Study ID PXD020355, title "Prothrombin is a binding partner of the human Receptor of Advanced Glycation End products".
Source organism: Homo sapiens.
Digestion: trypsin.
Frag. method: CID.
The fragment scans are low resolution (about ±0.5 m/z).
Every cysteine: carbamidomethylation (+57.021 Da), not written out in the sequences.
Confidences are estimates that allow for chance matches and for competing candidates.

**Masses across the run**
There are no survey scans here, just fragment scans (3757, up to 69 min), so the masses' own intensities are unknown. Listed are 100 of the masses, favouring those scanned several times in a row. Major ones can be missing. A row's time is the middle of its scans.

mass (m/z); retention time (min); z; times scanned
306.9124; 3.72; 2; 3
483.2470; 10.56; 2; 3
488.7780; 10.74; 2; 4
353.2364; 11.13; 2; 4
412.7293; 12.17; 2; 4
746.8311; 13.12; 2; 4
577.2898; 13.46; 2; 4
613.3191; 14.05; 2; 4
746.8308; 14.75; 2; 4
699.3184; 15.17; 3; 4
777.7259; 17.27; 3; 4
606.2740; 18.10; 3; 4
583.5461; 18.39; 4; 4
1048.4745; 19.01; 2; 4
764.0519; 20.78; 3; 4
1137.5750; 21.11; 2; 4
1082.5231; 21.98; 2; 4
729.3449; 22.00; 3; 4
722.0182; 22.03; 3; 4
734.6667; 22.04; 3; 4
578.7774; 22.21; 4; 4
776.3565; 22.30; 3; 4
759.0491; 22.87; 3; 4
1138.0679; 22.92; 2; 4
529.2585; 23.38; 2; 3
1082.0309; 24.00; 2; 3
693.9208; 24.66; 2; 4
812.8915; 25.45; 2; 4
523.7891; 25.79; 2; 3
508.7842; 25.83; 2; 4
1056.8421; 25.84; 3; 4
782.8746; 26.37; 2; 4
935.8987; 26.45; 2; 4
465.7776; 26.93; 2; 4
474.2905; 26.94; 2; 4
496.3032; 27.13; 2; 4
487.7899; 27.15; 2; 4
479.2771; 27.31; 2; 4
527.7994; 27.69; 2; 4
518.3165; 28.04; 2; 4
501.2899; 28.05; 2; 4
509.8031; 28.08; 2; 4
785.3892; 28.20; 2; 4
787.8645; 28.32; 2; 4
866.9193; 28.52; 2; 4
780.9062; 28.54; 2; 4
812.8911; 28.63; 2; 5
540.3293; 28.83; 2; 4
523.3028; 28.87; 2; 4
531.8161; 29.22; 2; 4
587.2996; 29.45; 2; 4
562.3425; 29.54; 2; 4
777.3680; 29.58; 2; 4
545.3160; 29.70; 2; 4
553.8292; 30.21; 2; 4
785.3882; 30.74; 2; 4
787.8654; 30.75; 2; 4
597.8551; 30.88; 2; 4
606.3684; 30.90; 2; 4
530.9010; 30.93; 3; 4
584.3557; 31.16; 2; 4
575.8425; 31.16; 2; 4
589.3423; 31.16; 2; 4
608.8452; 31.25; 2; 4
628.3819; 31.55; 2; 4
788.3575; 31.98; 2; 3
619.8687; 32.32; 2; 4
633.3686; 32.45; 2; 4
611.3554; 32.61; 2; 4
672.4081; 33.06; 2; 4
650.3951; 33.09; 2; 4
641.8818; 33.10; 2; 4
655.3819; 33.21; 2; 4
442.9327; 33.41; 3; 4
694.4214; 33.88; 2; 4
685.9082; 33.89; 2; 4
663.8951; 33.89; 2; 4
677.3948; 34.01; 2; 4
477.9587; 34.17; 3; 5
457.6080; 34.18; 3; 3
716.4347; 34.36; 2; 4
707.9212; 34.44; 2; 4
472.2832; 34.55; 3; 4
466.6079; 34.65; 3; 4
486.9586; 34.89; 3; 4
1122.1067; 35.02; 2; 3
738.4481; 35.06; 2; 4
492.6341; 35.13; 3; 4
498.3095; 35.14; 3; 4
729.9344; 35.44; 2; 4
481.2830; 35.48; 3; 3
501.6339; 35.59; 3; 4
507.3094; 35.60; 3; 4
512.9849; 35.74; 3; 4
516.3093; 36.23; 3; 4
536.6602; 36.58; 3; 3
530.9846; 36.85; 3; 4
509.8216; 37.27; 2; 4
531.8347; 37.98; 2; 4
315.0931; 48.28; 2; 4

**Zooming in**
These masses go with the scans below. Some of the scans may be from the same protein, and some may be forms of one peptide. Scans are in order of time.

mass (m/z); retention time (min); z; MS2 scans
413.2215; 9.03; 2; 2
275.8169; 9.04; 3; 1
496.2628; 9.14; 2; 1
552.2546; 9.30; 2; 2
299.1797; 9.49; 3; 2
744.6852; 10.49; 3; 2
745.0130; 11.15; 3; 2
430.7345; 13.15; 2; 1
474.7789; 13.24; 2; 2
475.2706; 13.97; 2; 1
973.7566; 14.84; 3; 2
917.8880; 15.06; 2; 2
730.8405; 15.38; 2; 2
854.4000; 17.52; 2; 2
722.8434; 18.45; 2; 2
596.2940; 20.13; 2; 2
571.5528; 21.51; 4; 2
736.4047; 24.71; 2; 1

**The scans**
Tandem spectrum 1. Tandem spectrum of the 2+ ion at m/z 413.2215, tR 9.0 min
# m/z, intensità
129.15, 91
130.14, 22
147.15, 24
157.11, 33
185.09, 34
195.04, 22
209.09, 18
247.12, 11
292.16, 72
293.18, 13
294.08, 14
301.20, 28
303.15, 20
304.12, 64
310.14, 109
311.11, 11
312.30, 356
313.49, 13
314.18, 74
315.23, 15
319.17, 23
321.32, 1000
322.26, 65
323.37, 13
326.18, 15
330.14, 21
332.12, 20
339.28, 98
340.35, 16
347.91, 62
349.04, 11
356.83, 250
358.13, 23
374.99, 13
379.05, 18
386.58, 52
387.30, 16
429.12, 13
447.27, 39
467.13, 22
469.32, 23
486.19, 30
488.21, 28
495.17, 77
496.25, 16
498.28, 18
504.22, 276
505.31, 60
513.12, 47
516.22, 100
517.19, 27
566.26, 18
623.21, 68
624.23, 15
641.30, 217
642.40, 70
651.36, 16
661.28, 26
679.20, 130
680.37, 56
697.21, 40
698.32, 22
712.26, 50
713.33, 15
Assignments:
- y(1) +K, 147.15
- y(2) +Y, 310.14
- y(3) +H, 447.27
- y(4) +G, 504.22
- y(5) +H, 641.30
- y(5)(2+), 321.32
- y(6) +A, 712.26
- y(6)(2+), 356.83
- b(2) +IA, 185.09
- b(5) +HGH, 516.22
- b(6) +Y, 679.20
- y(1)-H2O, 129.15
- y(2)-H2O, 292.16
- y(4)-H2O, 486.19
- b(3)-H2O, 304.12
- b(6)-H2O, 661.28
- a(2), 157.11
- a(5), 488.21
- y(4) M+1, 505.31
- b(5) M+1, 517.19
- y(5) M+1, 642.40
- b(6) M+1, 680.37
- y(6) M+1, 713.33
Candidate: IAHGHYK
Chance of being right: 0.98

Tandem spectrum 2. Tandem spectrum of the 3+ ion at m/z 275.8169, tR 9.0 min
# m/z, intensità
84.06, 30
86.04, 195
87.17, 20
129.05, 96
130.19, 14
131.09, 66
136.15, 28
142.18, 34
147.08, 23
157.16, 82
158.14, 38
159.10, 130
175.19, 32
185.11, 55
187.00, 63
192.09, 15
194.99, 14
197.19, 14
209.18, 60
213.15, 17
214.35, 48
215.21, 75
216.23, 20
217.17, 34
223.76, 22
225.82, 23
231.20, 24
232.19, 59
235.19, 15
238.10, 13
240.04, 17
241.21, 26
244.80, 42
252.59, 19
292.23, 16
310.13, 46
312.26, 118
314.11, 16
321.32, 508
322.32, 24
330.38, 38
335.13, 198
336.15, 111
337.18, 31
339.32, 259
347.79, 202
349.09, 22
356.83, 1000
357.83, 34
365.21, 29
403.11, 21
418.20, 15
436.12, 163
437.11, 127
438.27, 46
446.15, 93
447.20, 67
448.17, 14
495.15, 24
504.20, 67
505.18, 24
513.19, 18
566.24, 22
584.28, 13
The same neutral mass as scan 1, in a different charge state and at about the same time. Shared peaks include that scan's b(2), y(1), y(2), y(4), y(5)(2+) and y(6)(2+).
Assignments:
- y(1) +K, 147.08
- y(2) +Y, 310.13
- y(4) +GH, 504.20
- y(5)(2+) +H, 321.32
- y(6)(2+) +A, 356.83
- b(2) +IA, 185.11
- y(1)-H2O, 129.05
- a(2), 157.16
- Imm-L/I, 86.04
- Imm-Y, 136.15
- y(4) M+1, 505.18
Candidate: IAHGHYK
Chance of being right: 0.99

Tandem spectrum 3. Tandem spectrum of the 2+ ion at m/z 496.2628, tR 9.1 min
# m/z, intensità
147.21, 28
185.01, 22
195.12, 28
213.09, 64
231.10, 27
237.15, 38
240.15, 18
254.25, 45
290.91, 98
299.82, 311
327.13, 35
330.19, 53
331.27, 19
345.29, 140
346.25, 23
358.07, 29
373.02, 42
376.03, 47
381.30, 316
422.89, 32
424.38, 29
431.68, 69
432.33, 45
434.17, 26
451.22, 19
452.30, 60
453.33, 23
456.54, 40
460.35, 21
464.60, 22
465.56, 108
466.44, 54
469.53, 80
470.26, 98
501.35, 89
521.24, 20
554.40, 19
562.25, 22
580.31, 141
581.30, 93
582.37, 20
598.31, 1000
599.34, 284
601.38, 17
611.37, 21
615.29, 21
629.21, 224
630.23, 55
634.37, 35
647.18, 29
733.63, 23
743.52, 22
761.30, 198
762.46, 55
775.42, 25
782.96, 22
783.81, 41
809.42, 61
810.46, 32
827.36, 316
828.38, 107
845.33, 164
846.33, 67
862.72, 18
Assignments:
- y(1) +K, 147.21
- y(3) +PT, 345.29
- y(4) +R, 501.35
- y(5) +P, 598.31
- y(5)(2+), 299.82
- y(6) +Y, 761.30
- y(6)(2+), 381.30
- b(5), 647.18
- b(7) +PT, 845.33
- y(3)-H2O, 327.13
- y(5)-H2O, 580.31
- y(5)-H2O(2+), 290.91
- b(2)-H2O, 213.09
- b(3)-H2O, 376.03
- b(5)-H2O, 629.21
- b(7)-H2O, 827.36
- y(5) M+1, 599.34
- y(6) M+1, 762.46
- b(7) M+1, 846.33
Candidate: ETYPRPTK
Chance of being right: 0.99

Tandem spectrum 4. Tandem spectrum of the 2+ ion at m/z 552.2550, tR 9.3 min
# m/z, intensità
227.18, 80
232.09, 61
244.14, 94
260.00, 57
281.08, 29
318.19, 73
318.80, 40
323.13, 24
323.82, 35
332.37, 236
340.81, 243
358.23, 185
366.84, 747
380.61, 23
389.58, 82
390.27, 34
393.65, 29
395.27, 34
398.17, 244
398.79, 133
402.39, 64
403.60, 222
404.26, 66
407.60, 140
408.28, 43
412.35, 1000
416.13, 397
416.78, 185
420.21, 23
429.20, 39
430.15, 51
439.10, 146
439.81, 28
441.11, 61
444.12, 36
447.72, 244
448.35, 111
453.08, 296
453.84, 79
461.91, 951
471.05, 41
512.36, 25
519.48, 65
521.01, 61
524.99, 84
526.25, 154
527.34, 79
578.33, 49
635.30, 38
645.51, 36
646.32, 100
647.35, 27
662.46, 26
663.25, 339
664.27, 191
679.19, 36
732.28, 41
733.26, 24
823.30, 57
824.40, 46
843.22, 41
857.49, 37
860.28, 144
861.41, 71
Assignments:
- y(2) +VY, 281.08
- y(3) +C, 441.11
- y(7), 860.28
- b(2) +SR, 244.14
- b(5) +PAN, 526.25
- b(6) +H, 663.25
- b(6)(2+), 332.37
- b(7) +C, 823.30
- b(8)(2+) +V, 461.91
- b(2)-NH3, 227.18
- b(3)-H2O, 323.13
- b(6)-NH3, 646.32
- a(6), 635.30
- b(7)(2+) or b(4), 412.35
- b(6)-NH3 M+1, 647.35
- b(6) M+1, 664.27
- y(7) M+1, 861.41
Candidate: SRPANHCVY
Chance of being right: 0.99

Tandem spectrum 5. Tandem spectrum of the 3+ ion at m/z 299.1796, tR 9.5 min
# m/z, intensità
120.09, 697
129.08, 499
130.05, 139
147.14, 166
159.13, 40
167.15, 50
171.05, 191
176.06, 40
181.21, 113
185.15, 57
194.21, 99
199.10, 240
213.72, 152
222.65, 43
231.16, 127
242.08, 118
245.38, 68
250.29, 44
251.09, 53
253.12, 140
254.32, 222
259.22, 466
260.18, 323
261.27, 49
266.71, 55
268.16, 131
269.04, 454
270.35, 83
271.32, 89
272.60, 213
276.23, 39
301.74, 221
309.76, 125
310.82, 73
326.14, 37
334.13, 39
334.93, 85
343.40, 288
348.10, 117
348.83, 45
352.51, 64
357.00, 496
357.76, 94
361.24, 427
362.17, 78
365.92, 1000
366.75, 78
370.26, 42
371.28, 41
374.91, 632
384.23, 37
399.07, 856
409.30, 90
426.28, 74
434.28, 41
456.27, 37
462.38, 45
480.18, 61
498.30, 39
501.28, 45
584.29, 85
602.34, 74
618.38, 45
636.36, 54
Assignments:
- y(1) +K, 147.14
- y(3) +TL, 361.24
- y(3)(2+), 181.21
- y(4) +T, 462.38
- y(7)(2+) +KTG, 374.91
- b(2) +FK, 276.23
- b(4) +TG, 434.28
- b(5)(2+) +T, 268.16
- b(6) +T, 636.36
- y(1)-H2O, 129.08
- b(6)-H2O(2+), 309.76
- b(5)-H2O(2+) or b(2)-NH3, 259.22
- Imm-F, 120.09
- y(3) M+1, 362.17
Candidate: FKTGTTLK
Chance of being right: 0.95

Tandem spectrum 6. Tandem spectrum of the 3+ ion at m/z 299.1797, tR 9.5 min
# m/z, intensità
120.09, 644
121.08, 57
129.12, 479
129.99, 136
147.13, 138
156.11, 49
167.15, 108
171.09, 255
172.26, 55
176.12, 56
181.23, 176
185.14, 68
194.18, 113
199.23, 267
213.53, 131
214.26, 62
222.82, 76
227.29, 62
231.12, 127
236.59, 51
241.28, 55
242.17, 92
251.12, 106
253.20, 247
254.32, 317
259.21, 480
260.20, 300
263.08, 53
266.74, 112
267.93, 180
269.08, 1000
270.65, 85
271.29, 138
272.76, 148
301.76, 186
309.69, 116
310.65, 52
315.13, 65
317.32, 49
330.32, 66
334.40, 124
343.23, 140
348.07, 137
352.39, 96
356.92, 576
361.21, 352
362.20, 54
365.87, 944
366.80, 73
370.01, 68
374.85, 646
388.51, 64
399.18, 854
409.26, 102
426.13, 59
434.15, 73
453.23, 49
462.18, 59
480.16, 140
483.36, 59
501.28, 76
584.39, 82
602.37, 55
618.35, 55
The same precursor as scan 5 and at about the same time. The peaks in common include scan 5's b(4), y(1), y(3), y(3)(2+), y(4) and y(7)(2+).
Assignments:
- y(1) +K, 147.13
- y(3) +TL, 361.21
- y(3)(2+), 181.23
- y(4) +T, 462.18
- y(7)(2+) +KTG, 374.85
- b(4), 434.15
- y(1)-H2O, 129.12
- y(2)-H2O, 242.17
- y(3)-H2O, 343.23
- b(6)-H2O(2+), 309.69
- b(5)-H2O(2+) or b(2)-NH3, 259.21
- Imm-F, 120.09
- y(3) M+1, 362.20
Candidate: FKTGTTLK
Chance of being right: 0.98

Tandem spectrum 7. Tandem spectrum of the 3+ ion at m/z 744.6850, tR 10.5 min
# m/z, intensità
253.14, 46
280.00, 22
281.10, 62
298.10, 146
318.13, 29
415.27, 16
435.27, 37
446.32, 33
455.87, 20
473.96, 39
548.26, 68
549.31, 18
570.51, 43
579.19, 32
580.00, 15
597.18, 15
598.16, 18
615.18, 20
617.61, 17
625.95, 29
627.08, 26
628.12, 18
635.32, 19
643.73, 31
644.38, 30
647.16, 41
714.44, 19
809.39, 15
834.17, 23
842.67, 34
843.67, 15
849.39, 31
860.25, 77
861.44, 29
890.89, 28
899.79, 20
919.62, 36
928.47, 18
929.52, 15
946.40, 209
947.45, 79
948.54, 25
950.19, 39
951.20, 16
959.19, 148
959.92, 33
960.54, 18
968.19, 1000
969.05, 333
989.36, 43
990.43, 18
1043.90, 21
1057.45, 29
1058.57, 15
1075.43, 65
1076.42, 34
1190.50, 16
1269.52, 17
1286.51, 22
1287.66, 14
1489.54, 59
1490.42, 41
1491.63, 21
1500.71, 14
Assignments:
- y(3) +CQK, 435.27
- y(4) +I, 548.26
- y(5) +V, 647.16
- y(7) +TT, 849.39
- y(8) +P, 946.40
- y(9) +E, 1075.43
- y(10) +D, 1190.50
- y(13) +PTT, 1489.54
- y(16)(2+) +GYK, 919.62
- y(17)(2+) +P, 968.19
- b(2) +CH, 298.10
- b(10)(2+), 579.19
- b(11) +E, 1286.51
- b(11)(2+), 643.73
- b(15)(2+), 842.67
- y(9)-H2O, 1057.45
- y(17)-H2O(2+), 959.19
- b(2)-H2O, 280.00
- y(4) M+1, 549.31
- y(8) M+1, 947.45
- y(9)-H2O M+1, 1058.57
- y(9) M+1, 1076.42
- b(11) M+1, 1287.66
- y(13) M+1, 1490.42
Candidate: CHPGYKPTTDEPTTVICQK
Chance of being right: 0.99

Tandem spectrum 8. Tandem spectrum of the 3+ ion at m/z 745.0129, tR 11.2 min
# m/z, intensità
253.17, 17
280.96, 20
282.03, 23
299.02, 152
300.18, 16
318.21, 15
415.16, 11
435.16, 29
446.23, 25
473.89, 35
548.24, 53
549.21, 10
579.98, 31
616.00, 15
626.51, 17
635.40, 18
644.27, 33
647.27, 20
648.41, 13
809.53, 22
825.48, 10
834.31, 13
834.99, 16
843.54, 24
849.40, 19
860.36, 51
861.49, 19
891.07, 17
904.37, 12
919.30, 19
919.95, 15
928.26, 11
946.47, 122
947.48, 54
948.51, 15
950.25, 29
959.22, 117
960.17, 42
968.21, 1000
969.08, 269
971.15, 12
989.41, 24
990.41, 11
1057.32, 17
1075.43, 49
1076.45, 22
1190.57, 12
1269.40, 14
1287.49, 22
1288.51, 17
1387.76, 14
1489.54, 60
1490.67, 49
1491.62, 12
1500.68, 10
Assignments: none made
Candidate: no peptide assigned

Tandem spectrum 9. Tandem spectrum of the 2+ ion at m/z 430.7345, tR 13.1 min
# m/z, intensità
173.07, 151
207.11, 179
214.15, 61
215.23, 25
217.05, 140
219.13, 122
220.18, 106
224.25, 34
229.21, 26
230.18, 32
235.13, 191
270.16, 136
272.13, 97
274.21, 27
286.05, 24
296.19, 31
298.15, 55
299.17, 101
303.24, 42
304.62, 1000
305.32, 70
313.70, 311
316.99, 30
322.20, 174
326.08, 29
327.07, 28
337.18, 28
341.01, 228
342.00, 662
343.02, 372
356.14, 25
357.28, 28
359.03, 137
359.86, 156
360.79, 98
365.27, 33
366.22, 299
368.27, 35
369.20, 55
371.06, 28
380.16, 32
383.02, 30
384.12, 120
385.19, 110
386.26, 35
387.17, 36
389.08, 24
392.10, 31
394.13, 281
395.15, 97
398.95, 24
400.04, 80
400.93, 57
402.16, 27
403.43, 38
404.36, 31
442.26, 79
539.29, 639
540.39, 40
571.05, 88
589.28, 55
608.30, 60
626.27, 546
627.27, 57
Assignments:
- y(2) +PR, 272.13
- y(3) +L, 385.19
- y(4) +G, 442.26
- y(5) +P, 539.29
- y(5)(2+), 270.16
- y(6) +S, 626.27
- y(6)(2+), 313.70
- b(2) +SF, 235.13
- b(3) +S, 322.20
- b(6) +PGL, 589.28
- y(6)-H2O, 608.30
- b(2)-H2O, 217.05
- a(2), 207.11
- y(3) M+1, 386.26
- y(5) M+1, 540.39
- y(6) M+1, 627.27
Candidate: SFSPGLPR
Chance of being right: 0.99

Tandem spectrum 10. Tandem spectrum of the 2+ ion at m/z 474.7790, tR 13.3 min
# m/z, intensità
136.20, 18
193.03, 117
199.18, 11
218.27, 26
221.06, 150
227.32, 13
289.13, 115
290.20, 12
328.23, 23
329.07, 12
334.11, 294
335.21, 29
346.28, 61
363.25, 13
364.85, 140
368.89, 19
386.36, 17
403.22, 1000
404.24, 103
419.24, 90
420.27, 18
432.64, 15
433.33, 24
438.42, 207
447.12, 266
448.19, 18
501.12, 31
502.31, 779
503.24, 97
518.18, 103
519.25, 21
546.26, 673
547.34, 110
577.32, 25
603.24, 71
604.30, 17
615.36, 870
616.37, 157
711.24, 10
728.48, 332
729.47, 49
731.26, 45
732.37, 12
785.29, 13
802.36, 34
Assignments:
- y(2) +AK, 218.27
- y(3) +Q, 346.28
- y(4) +G, 403.22
- y(5) +V, 502.31
- y(6) +L, 615.36
- y(7) +I, 728.48
- y(7)(2+), 364.85
- b(2) +GY, 221.06
- b(3) +I, 334.11
- b(4) +L, 447.12
- b(5) +V, 546.26
- b(6) +G, 603.24
- b(7) +Q, 731.26
- b(8) +A, 802.36
- y(3)-H2O, 328.23
- a(2), 193.03
- a(4), 419.24
- y(4) M+1, 404.24
- b(4) M+1, 448.19
- y(5) M+1, 503.24
- b(5) M+1, 547.34
- b(6) M+1, 604.30
- y(6) M+1, 616.37
- y(7) M+1, 729.47
- b(7) M+1, 732.37
Candidate: GYILVGQAK
Chance of being right: 0.99

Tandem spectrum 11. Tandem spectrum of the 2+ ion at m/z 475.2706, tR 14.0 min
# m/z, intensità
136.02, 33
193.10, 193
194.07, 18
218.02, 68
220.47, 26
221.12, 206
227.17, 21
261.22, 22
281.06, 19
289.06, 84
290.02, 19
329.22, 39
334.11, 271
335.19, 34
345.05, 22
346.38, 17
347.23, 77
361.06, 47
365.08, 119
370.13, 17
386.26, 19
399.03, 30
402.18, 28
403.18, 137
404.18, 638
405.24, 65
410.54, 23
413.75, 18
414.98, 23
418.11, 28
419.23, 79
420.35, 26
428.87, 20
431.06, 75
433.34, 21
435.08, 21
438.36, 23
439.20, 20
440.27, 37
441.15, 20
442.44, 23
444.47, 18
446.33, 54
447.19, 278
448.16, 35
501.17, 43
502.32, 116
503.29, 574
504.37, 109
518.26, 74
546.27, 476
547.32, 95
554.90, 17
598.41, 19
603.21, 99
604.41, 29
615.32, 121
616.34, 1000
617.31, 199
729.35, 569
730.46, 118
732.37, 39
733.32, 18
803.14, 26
Compared with scan 10, this peptide measures about 0.98 Da heavier. The peaks in common include scan 10's b(2), b(3), b(4), b(5), b(6), y(2) and y(7)(2+).
Assignments:
- y(2) +AK, 218.02
- y(3) +Q(+0.98), 347.23
- y(4) +G, 404.18
- y(5) +V, 503.29
- y(6) +L, 616.34
- y(7) +I, 729.35
- y(7)(2+), 365.08
- b(2) +GY, 221.12
- b(3) +I, 334.11
- b(4) +L, 447.19
- b(5) +V, 546.27
- b(6) +G, 603.21
- b(7) +Q(+0.98), 732.37
- y(3)-H2O, 329.22
- a(2), 193.10
- a(4), 419.23
- a(5), 518.26
- Imm-Y, 136.02
- y(4) M+1, 405.24
- b(4) M+1, 448.16
- y(5) M+1, 504.37
- b(5) M+1, 547.32
- y(6) M+1, 617.31
- y(7) M+1, 730.46
- b(7) M+1, 733.32
Candidate: GYILVGQ(+0.98)AK
Chance of being right: 0.98

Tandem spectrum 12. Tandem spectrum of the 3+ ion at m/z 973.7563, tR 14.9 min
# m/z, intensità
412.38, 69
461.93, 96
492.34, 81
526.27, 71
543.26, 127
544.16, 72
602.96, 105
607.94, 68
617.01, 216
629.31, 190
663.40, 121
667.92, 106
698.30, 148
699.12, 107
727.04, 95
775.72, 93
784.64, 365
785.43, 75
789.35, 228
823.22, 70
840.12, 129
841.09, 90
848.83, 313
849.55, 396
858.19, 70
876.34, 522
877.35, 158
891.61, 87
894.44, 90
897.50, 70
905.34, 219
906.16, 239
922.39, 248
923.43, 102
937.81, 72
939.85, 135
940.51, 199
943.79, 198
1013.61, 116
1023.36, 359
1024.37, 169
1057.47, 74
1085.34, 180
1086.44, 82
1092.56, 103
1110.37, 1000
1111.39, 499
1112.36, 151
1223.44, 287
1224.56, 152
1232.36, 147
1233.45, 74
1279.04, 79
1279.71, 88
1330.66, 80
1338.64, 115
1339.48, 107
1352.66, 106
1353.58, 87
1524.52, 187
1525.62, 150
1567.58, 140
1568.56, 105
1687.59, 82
Relative to scan 4, the neutral mass is about 1815.75 Da heavier. The peaks in common include that scan's b(5), b(6), b(7) and b(8)(2+).
Assignments:
- y(5), 629.31
- y(6) +C, 789.35
- y(7) +S, 876.34
- y(8) +F, 1023.36
- y(9) +S, 1110.37
- y(10) +I, 1223.44
- y(11) +E, 1352.66
- y(13) +GD, 1524.52
- y(14) +Y, 1687.59
- y(22)(2+), 1338.64
- b(5), 526.27
- b(6) +H, 663.40
- b(7) +C, 823.22
- b(8) +V, 922.39
- b(8)(2+), 461.93
- b(9) +Y, 1085.34
- b(9)(2+), 543.26
- b(10) +F, 1232.36
- b(10)(2+), 617.01
- b(11)(2+) +Y, 698.30
- b(12)(2+) +G, 727.04
- b(13) +D, 1567.58
- b(13)(2+), 784.64
- b(14)(2+) +E, 848.83
- b(21)(2+), 1279.04
- y(7)-H2O, 858.19
- b(16)-H2O(2+), 939.85
- b(17)-H2O(2+), 1013.61
- b(13)-NH3(2+) or b(13)-H2O(2+), 775.72
- b(15)(2+) or b(8)-NH3, 905.34
- y(7) M+1, 877.35
- b(8) M+1, 923.43
- y(8) M+1, 1024.37
- b(9) M+1, 1086.44
- y(9) M+1, 1111.39
- y(10) M+1, 1224.56
- b(10) M+1, 1233.45
- y(11) M+1, 1353.58
- y(13) M+1, 1525.62
- b(13) M+1, 1568.56
Candidate: SRPANHCVYFYGDEISFSCHETSR
Chance of being right: 0.99

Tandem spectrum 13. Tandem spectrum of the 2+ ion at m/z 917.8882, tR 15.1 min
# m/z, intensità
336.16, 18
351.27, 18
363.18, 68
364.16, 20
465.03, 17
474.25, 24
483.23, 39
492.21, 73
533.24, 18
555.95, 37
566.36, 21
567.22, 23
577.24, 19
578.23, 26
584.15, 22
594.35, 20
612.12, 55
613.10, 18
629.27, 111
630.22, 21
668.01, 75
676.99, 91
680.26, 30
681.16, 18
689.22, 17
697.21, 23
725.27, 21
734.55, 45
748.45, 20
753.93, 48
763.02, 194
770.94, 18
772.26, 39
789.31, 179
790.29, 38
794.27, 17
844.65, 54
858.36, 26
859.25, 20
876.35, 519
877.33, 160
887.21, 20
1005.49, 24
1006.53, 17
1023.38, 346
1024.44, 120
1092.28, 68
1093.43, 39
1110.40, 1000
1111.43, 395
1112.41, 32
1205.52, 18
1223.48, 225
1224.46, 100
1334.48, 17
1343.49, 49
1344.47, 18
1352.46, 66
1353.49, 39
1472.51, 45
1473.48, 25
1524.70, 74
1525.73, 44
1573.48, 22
Against scan 12, this peptide measures about 1084.49 Da lighter. Shared peaks include that scan's y(5), y(6), y(7), y(8), y(9), y(10), y(11) and y(13). Shifted by that mass: that scan's b(13) to 483.23 (b(4) here).
Assignments:
- y(3) +TSR, 363.18
- y(4) +E, 492.21
- y(5) +H, 629.27
- y(6) +C, 789.31
- y(7) +S, 876.35
- y(8) +F, 1023.38
- y(9) +S, 1110.40
- y(10) +I, 1223.48
- y(11) +E, 1352.46
- y(11)(2+), 676.99
- y(13) +GD, 1524.70
- y(13)(2+), 763.02
- b(4), 483.23
- b(6) +EI, 725.27
- b(11), 1343.49
- b(12) +E, 1472.51
- b(13) +T, 1573.48
- y(4)-H2O, 474.25
- y(6)-NH3, 772.26
- y(7)-H2O, 858.36
- y(8)-H2O, 1005.49
- y(10)-H2O, 1205.52
- b(7)-H2O, 794.27
- a(5), 584.15
- a(6), 697.21
- y(3) M+1, 364.16
- y(5) M+1, 630.22
- y(6) M+1, 790.29
- y(7) M+1, 877.33
- y(8)-H2O M+1, 1006.53
- y(8) M+1, 1024.44
- y(9) M+1, 1111.43
- y(10) M+1, 1224.46
- b(11) M+1, 1344.47
- y(11) M+1, 1353.49
- b(12) M+1, 1473.48
- y(13) M+1, 1525.73
Candidate: FYGDEISFSCHETSR
Chance of being right: 0.99

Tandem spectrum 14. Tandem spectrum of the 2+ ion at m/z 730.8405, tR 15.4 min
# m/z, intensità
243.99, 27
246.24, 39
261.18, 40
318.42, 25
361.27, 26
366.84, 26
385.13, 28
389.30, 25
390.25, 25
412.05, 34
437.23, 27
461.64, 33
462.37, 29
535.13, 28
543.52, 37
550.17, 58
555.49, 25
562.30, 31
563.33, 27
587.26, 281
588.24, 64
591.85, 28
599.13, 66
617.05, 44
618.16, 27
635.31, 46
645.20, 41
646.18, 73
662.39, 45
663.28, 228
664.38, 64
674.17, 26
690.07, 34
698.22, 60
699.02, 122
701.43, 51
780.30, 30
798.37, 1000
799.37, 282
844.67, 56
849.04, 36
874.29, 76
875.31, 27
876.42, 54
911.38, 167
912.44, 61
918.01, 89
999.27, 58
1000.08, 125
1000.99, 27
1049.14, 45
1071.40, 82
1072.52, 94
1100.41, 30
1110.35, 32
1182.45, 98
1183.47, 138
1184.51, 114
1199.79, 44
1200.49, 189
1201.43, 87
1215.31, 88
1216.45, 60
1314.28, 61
Assignments:
- y(2) +VK, 246.24
- y(3) +D, 361.27
- y(5) +PE, 587.26
- y(7) +PN, 798.37
- y(8) +L, 911.38
- y(9) +C, 1071.40
- y(10) +Q(+0.98), 1200.49
- b(2) +LM(+15.99), 261.18
- b(4) +Q(+0.98)C, 550.17
- b(5) +L, 663.28
- b(7) +PN, 874.29
- b(9) +PE, 1100.41
- b(10) +D, 1215.31
- y(7)-H2O, 780.30
- y(10)-H2O, 1182.45
- y(10)-NH3, 1183.47
- b(5)-H2O, 645.20
- b(5)-NH3, 646.18
- a(5), 635.31
- y(5) M+1, 588.24
- b(5) M+1, 664.38
- y(7) M+1, 799.37
- b(7) M+1, 875.31
- y(8) M+1, 912.44
- y(10)-NH3 M+1, 1184.51
- y(10) M+1, 1201.43
- b(10) M+1, 1216.45
Candidate: LM(+15.99)Q(+0.98)CLPNPEDVK
Chance of being right: 0.99

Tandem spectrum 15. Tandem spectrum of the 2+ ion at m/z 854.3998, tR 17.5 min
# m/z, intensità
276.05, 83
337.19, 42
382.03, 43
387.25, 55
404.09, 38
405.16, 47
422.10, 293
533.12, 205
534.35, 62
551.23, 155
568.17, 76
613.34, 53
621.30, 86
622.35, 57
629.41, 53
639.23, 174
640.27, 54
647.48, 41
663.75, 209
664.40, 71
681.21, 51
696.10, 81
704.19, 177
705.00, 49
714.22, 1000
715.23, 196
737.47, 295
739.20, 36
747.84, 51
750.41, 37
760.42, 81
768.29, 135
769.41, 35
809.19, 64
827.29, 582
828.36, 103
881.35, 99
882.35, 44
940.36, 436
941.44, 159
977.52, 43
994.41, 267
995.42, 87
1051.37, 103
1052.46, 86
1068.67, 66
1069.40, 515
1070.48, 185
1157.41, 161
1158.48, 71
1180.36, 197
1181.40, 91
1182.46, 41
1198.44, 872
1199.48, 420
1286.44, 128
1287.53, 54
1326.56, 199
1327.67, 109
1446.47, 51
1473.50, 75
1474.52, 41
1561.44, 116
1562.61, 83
Assignments:
- y(3) +CDK, 422.10
- y(4) +E, 551.23
- y(5) +Y, 714.22
- y(6) +I, 827.29
- y(7) +I, 940.36
- y(8) +E, 1069.40
- y(9) +E, 1198.44
- y(10) +K, 1326.56
- y(10)(2+), 663.75
- y(11) +F, 1473.50
- y(11)(2+), 737.47
- b(3) +SFF, 382.03
- b(5) +KE, 639.23
- b(6) +E, 768.29
- b(7) +I, 881.35
- b(8) +I, 994.41
- b(9) +Y, 1157.41
- b(10) +E, 1286.44
- b(11) +C, 1446.47
- y(3)-H2O, 404.09
- y(4)-H2O, 533.12
- y(5)-H2O, 696.10
- y(6)-H2O, 809.19
- y(8)-H2O, 1051.37
- y(9)-H2O, 1180.36
- b(5)-H2O, 621.30
- b(6)-H2O, 750.41
- b(8)-NH3, 977.52
- b(5) M+1, 640.27
- y(5) M+1, 715.23
- b(6) M+1, 769.41
- y(6) M+1, 828.36
- b(7) M+1, 882.35
- y(7) M+1, 941.44
- b(8) M+1, 995.42
- y(8)-H2O M+1, 1052.46
- y(8) M+1, 1070.48
- b(9) M+1, 1158.48
- y(9) M+1, 1199.48
- b(10) M+1, 1287.53
- y(10) M+1, 1327.67
- y(11) M+1, 1474.52
Candidate: SFFKEEIIYECDK
Chance of being right: 0.99

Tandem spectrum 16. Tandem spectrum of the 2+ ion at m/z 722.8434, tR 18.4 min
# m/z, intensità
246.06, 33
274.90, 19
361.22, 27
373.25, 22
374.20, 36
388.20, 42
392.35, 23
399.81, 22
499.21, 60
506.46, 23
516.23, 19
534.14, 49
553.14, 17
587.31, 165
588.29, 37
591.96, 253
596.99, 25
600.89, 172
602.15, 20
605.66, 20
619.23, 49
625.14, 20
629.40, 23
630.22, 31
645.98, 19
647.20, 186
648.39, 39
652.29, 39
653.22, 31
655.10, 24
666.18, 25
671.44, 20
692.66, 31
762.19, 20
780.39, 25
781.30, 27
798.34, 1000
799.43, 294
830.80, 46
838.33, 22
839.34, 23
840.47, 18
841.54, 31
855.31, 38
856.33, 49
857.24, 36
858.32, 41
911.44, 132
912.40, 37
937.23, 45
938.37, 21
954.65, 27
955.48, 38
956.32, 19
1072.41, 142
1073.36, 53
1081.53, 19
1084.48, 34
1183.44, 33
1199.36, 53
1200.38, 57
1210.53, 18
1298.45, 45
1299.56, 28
Relative to scan 14, this peptide measures about 15.99 Da lighter. Shared peaks include scan 14's y(2), y(3), y(5), y(7) and y(8). Shifted by that mass: that scan's b(4) to 534.14, b(5) to 647.20, b(7) to 858.32, b(9) to 1084.48, b(10) to 1199.36.
Assignments:
- y(2) +VK, 246.06
- y(3) +D, 361.22
- y(5) +PE, 587.31
- y(7) +PN, 798.34
- y(7)(2+), 399.81
- y(8) +L, 911.44
- y(10)(2+) +Q(+0.98)C, 600.89
- b(3) +LMQ(+0.98), 374.20
- b(4) +C, 534.14
- b(5) +L, 647.20
- b(7) +PN, 858.32
- b(8) +P, 955.48
- b(9) +E, 1084.48
- b(10) +D, 1199.36
- b(11) +V, 1298.45
- y(7)-H2O, 780.39
- y(7)-NH3, 781.30
- y(10)-NH3, 1183.44
- y(10)-H2O(2+), 591.96
- b(4)-H2O, 516.23
- b(5)-NH3, 630.22
- a(5), 619.23
- y(5) M+1, 588.29
- b(5) M+1, 648.39
- y(7) M+1, 799.43
- y(8) M+1, 912.40
- b(8) M+1, 956.32
- b(11) M+1, 1299.56
Candidate: LMQ(+0.98)CLPNPEDVK
Chance of being right: 0.98

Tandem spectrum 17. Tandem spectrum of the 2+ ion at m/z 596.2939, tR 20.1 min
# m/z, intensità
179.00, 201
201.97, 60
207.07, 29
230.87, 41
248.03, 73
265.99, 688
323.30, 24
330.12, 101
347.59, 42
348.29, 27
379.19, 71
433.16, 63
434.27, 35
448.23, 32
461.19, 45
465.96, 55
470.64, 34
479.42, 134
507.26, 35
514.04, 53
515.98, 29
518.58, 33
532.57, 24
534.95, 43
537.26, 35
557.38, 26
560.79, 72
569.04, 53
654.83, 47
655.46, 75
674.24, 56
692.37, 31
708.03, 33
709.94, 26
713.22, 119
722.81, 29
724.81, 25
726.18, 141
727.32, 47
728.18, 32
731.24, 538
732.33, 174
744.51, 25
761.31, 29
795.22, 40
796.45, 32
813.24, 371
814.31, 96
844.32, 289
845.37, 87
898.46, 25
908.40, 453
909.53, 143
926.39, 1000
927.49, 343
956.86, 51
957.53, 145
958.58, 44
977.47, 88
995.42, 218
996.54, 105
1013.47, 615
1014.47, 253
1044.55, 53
Assignments:
- y(1) +C, 179.00
- y(2) +S, 265.99
- y(3) +I, 379.19
- y(5) +AS, 537.26
- y(6) +H, 674.24
- y(7) +G, 731.24
- y(8) +L, 844.32
- y(9) +L, 957.53
- y(9)(2+), 479.42
- y(10) +S, 1044.55
- b(4), 461.19
- b(7) +GHA, 726.18
- b(8) +S, 813.24
- b(9) +I, 926.39
- b(10) +S, 1013.47
- y(2)-H2O, 248.03
- y(7)-H2O, 713.22
- b(3)-H2O, 330.12
- b(9)-H2O, 908.40
- b(10)-H2O, 995.42
- a(2), 207.07
- a(4), 433.16
- a(9), 898.46
- b(7) M+1, 727.32
- y(7) M+1, 732.33
- b(8) M+1, 814.31
- y(8) M+1, 845.37
- b(9)-H2O M+1, 909.53
- b(9) M+1, 927.49
- y(9) M+1, 958.58
- b(10)-H2O M+1, 996.54
- b(10) M+1, 1014.47
Candidate: FSLLGHASISC
Chance of being right: 0.99

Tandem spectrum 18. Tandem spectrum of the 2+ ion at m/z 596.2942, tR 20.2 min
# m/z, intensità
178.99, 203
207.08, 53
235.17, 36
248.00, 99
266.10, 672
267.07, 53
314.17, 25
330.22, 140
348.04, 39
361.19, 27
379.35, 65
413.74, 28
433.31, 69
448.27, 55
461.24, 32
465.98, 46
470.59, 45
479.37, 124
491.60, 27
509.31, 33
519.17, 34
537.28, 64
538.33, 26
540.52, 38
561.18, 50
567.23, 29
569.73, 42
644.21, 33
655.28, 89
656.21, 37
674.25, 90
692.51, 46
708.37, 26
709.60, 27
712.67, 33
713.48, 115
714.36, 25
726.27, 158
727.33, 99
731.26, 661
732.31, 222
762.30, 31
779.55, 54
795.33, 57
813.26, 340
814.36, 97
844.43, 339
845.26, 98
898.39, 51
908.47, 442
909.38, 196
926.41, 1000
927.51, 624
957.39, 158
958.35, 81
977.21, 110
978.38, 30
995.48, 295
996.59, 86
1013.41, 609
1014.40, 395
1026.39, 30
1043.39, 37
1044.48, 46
Same precursor as scan 17 and at about the same time. Shared peaks include that scan's y(2), y(5), y(6), y(7), y(8), y(9), y(9)(2+) and y(10).
Assignments:
- y(1) +C, 178.99
- y(2) +S, 266.10
- y(4) +SI, 465.98
- y(5) +A, 537.28
- y(6) +H, 674.25
- y(7) +G, 731.26
- y(8) +L, 844.43
- y(9) +L, 957.39
- y(9)(2+), 479.37
- y(10) +S, 1044.48
- b(2) +FS, 235.17
- b(3) +L, 348.04
- b(4) +L, 461.24
- b(6) +GH, 655.28
- b(7) +A, 726.27
- b(8) +S, 813.26
- b(9) +I, 926.41
- b(10) +S, 1013.41
- y(2)-H2O, 248.00
- y(5)-H2O, 519.17
- y(10)-H2O, 1026.39
- b(3)-H2O, 330.22
- b(7)-H2O, 708.37
- b(8)-H2O, 795.33
- b(9)-H2O, 908.47
- b(10)-H2O, 995.48
- a(2), 207.08
- y(5) M+1, 538.33
- y(7) M+1, 732.31
- b(8) M+1, 814.36
- y(8) M+1, 845.26
- b(9)-H2O M+1, 909.38
- b(9) M+1, 927.51
- y(9) M+1, 958.35
- b(10)-H2O M+1, 996.59
- b(10) M+1, 1014.40
Candidate: FSLLGHASISC
Chance of being right: 0.99

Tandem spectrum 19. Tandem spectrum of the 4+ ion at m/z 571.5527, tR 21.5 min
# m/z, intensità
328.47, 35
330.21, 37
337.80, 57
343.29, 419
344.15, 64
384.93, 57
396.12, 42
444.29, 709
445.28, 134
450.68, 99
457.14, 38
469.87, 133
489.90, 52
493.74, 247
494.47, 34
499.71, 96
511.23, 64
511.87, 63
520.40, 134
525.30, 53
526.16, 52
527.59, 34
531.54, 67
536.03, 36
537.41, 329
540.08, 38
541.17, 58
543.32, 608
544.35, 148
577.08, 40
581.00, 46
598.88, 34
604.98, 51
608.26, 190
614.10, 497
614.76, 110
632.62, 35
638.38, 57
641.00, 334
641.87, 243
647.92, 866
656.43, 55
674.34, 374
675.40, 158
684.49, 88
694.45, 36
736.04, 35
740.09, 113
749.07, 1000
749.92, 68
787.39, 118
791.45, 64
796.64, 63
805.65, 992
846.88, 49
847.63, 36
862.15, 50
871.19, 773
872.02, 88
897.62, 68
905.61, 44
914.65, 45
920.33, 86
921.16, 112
Assignments:
- y(3) +PAR, 343.29
- y(4) +T, 444.29
- y(5) +V, 543.32
- y(6) +M, 674.34
- y(7) +L, 787.39
- b(7), 791.45
- b(8)(2+) +F, 469.87
- b(11)(2+) +TLQ, 641.00
- b(12)(2+) +S, 684.49
- b(13)(2+) +E, 749.07
- b(13)(3+), 499.71
- b(14)(2+) +L, 805.65
- b(14)(3+), 537.41
- b(15)(2+) +M, 871.19
- b(17)(3+) +VT, 647.92
- y(5)-H2O, 525.30
- b(13)-H2O(2+), 740.09
- b(9)(2+) or b(4), 520.40
- b(16)(3+) or y(11)-H2O(2+), 614.10
- y(4) M+1, 445.28
- y(5) M+1, 544.35
- y(6) M+1, 675.40
Candidate: RHPETGLFTLQSELMVTPAR
Chance of being right: 0.99

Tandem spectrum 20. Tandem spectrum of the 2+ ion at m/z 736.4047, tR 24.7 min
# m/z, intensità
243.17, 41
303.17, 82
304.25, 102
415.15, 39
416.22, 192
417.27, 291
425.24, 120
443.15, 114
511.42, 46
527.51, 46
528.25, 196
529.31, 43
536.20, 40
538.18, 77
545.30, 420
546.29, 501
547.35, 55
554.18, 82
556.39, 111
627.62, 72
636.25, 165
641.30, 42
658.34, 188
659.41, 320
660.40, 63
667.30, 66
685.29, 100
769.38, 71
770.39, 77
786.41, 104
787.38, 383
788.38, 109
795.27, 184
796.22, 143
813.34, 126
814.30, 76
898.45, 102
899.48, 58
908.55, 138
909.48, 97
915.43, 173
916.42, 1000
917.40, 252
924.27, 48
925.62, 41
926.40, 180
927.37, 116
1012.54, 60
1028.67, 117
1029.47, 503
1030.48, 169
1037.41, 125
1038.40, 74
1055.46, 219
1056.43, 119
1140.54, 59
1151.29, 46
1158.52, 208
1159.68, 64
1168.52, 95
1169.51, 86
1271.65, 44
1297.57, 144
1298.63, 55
Assignments:
- y(2) +Q(+0.98)R, 304.25
- y(3) +L, 417.27
- y(4) +E, 546.29
- y(5) +L, 659.41
- y(6) +Q, 787.38
- y(7) +E, 916.42
- y(8) +I, 1029.47
- y(9) +E, 1158.52
- y(10) +L, 1271.65
- y(10)(2+), 636.25
- b(4), 443.15
- b(5) +I, 556.39
- b(6) +E, 685.29
- b(7) +Q, 813.34
- b(8) +L, 926.40
- b(9) +E, 1055.46
- b(10) +L, 1168.52
- b(11) +Q(+0.98), 1297.57
- y(5)-H2O, 641.30
- y(6)-H2O, 769.38
- y(6)-NH3, 770.39
- y(8)-NH3, 1012.54
- b(4)-H2O, 425.24
- b(5)-H2O, 538.18
- b(6)-H2O, 667.30
- b(7)-H2O, 795.27
- b(9)-H2O, 1037.41
- a(4), 415.15
- a(5) or y(4)-H2O, 528.25
- a(8) or y(7)-H2O, 898.45
- y(4) M+1, 547.35
- y(5) M+1, 660.40
- y(6) M+1, 788.38
- b(7) M+1, 814.30
- y(7) M+1, 917.40
- b(8) M+1, 927.37
- y(8) M+1, 1030.48
- b(9) M+1, 1056.43
- y(9) M+1, 1159.68
- b(10) M+1, 1169.51
- b(11) M+1, 1298.63
Candidate: LSLEIEQLELQ(+0.98)R
Chance of being right: 0.90

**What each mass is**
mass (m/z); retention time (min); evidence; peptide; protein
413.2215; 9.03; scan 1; IAHGHYK; C4BPA
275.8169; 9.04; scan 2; IAHGHYK; C4BPA
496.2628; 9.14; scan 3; ETYPRPTK; C4BPA
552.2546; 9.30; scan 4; SRPANHCVY; C4BPA
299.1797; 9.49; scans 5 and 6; FKTGTTLK; C4BPA
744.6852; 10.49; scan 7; CHPGYKPTTDEPTTVICQK; C4BPA
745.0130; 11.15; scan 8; no label; -
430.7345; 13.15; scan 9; SFSPGLPR; AGER
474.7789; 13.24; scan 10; GYILVGQAK; C4BPA
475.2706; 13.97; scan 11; GYILVGQ(+0.98)AK; C4BPA
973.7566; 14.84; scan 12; SRPANHCVYFYGDEISFSCHETSR; C4BPA
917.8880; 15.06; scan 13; FYGDEISFSCHETSR; C4BPA
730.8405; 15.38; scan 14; LM(+15.99)Q(+0.98)CLPNPEDVK; C4BPA
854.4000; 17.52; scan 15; SFFKEEIIYECDK; C4BPA
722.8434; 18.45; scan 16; LMQ(+0.98)CLPNPEDVK; C4BPA
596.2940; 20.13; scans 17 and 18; FSLLGHASISC; C4BPA
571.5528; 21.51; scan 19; RHPETGLFTLQSELMVTPAR; AGER
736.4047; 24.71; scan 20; LSLEIEQLELQ(+0.98)R; C4BPA

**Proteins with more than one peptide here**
- Scans 1, 2, 3, 4, 5, 6, 7, 10, 11, 12, 13, 14, 15, 16, 17, 18 and 20: 12 peptides of C4b-binding protein alpha chain (C4BPA, P04003). These scans cover residues 71-78, 207-217, 311-318, 332-350, 381-404, 432-438, 444-465, 555-566 and 574-585 of its 597 residues.
- Scans 9 and 19: 2 peptides of Advanced glycosylation end product-specific receptor (AGER, Q15109). These scans cover residues 179-198 and 209-216 of its 404 residues.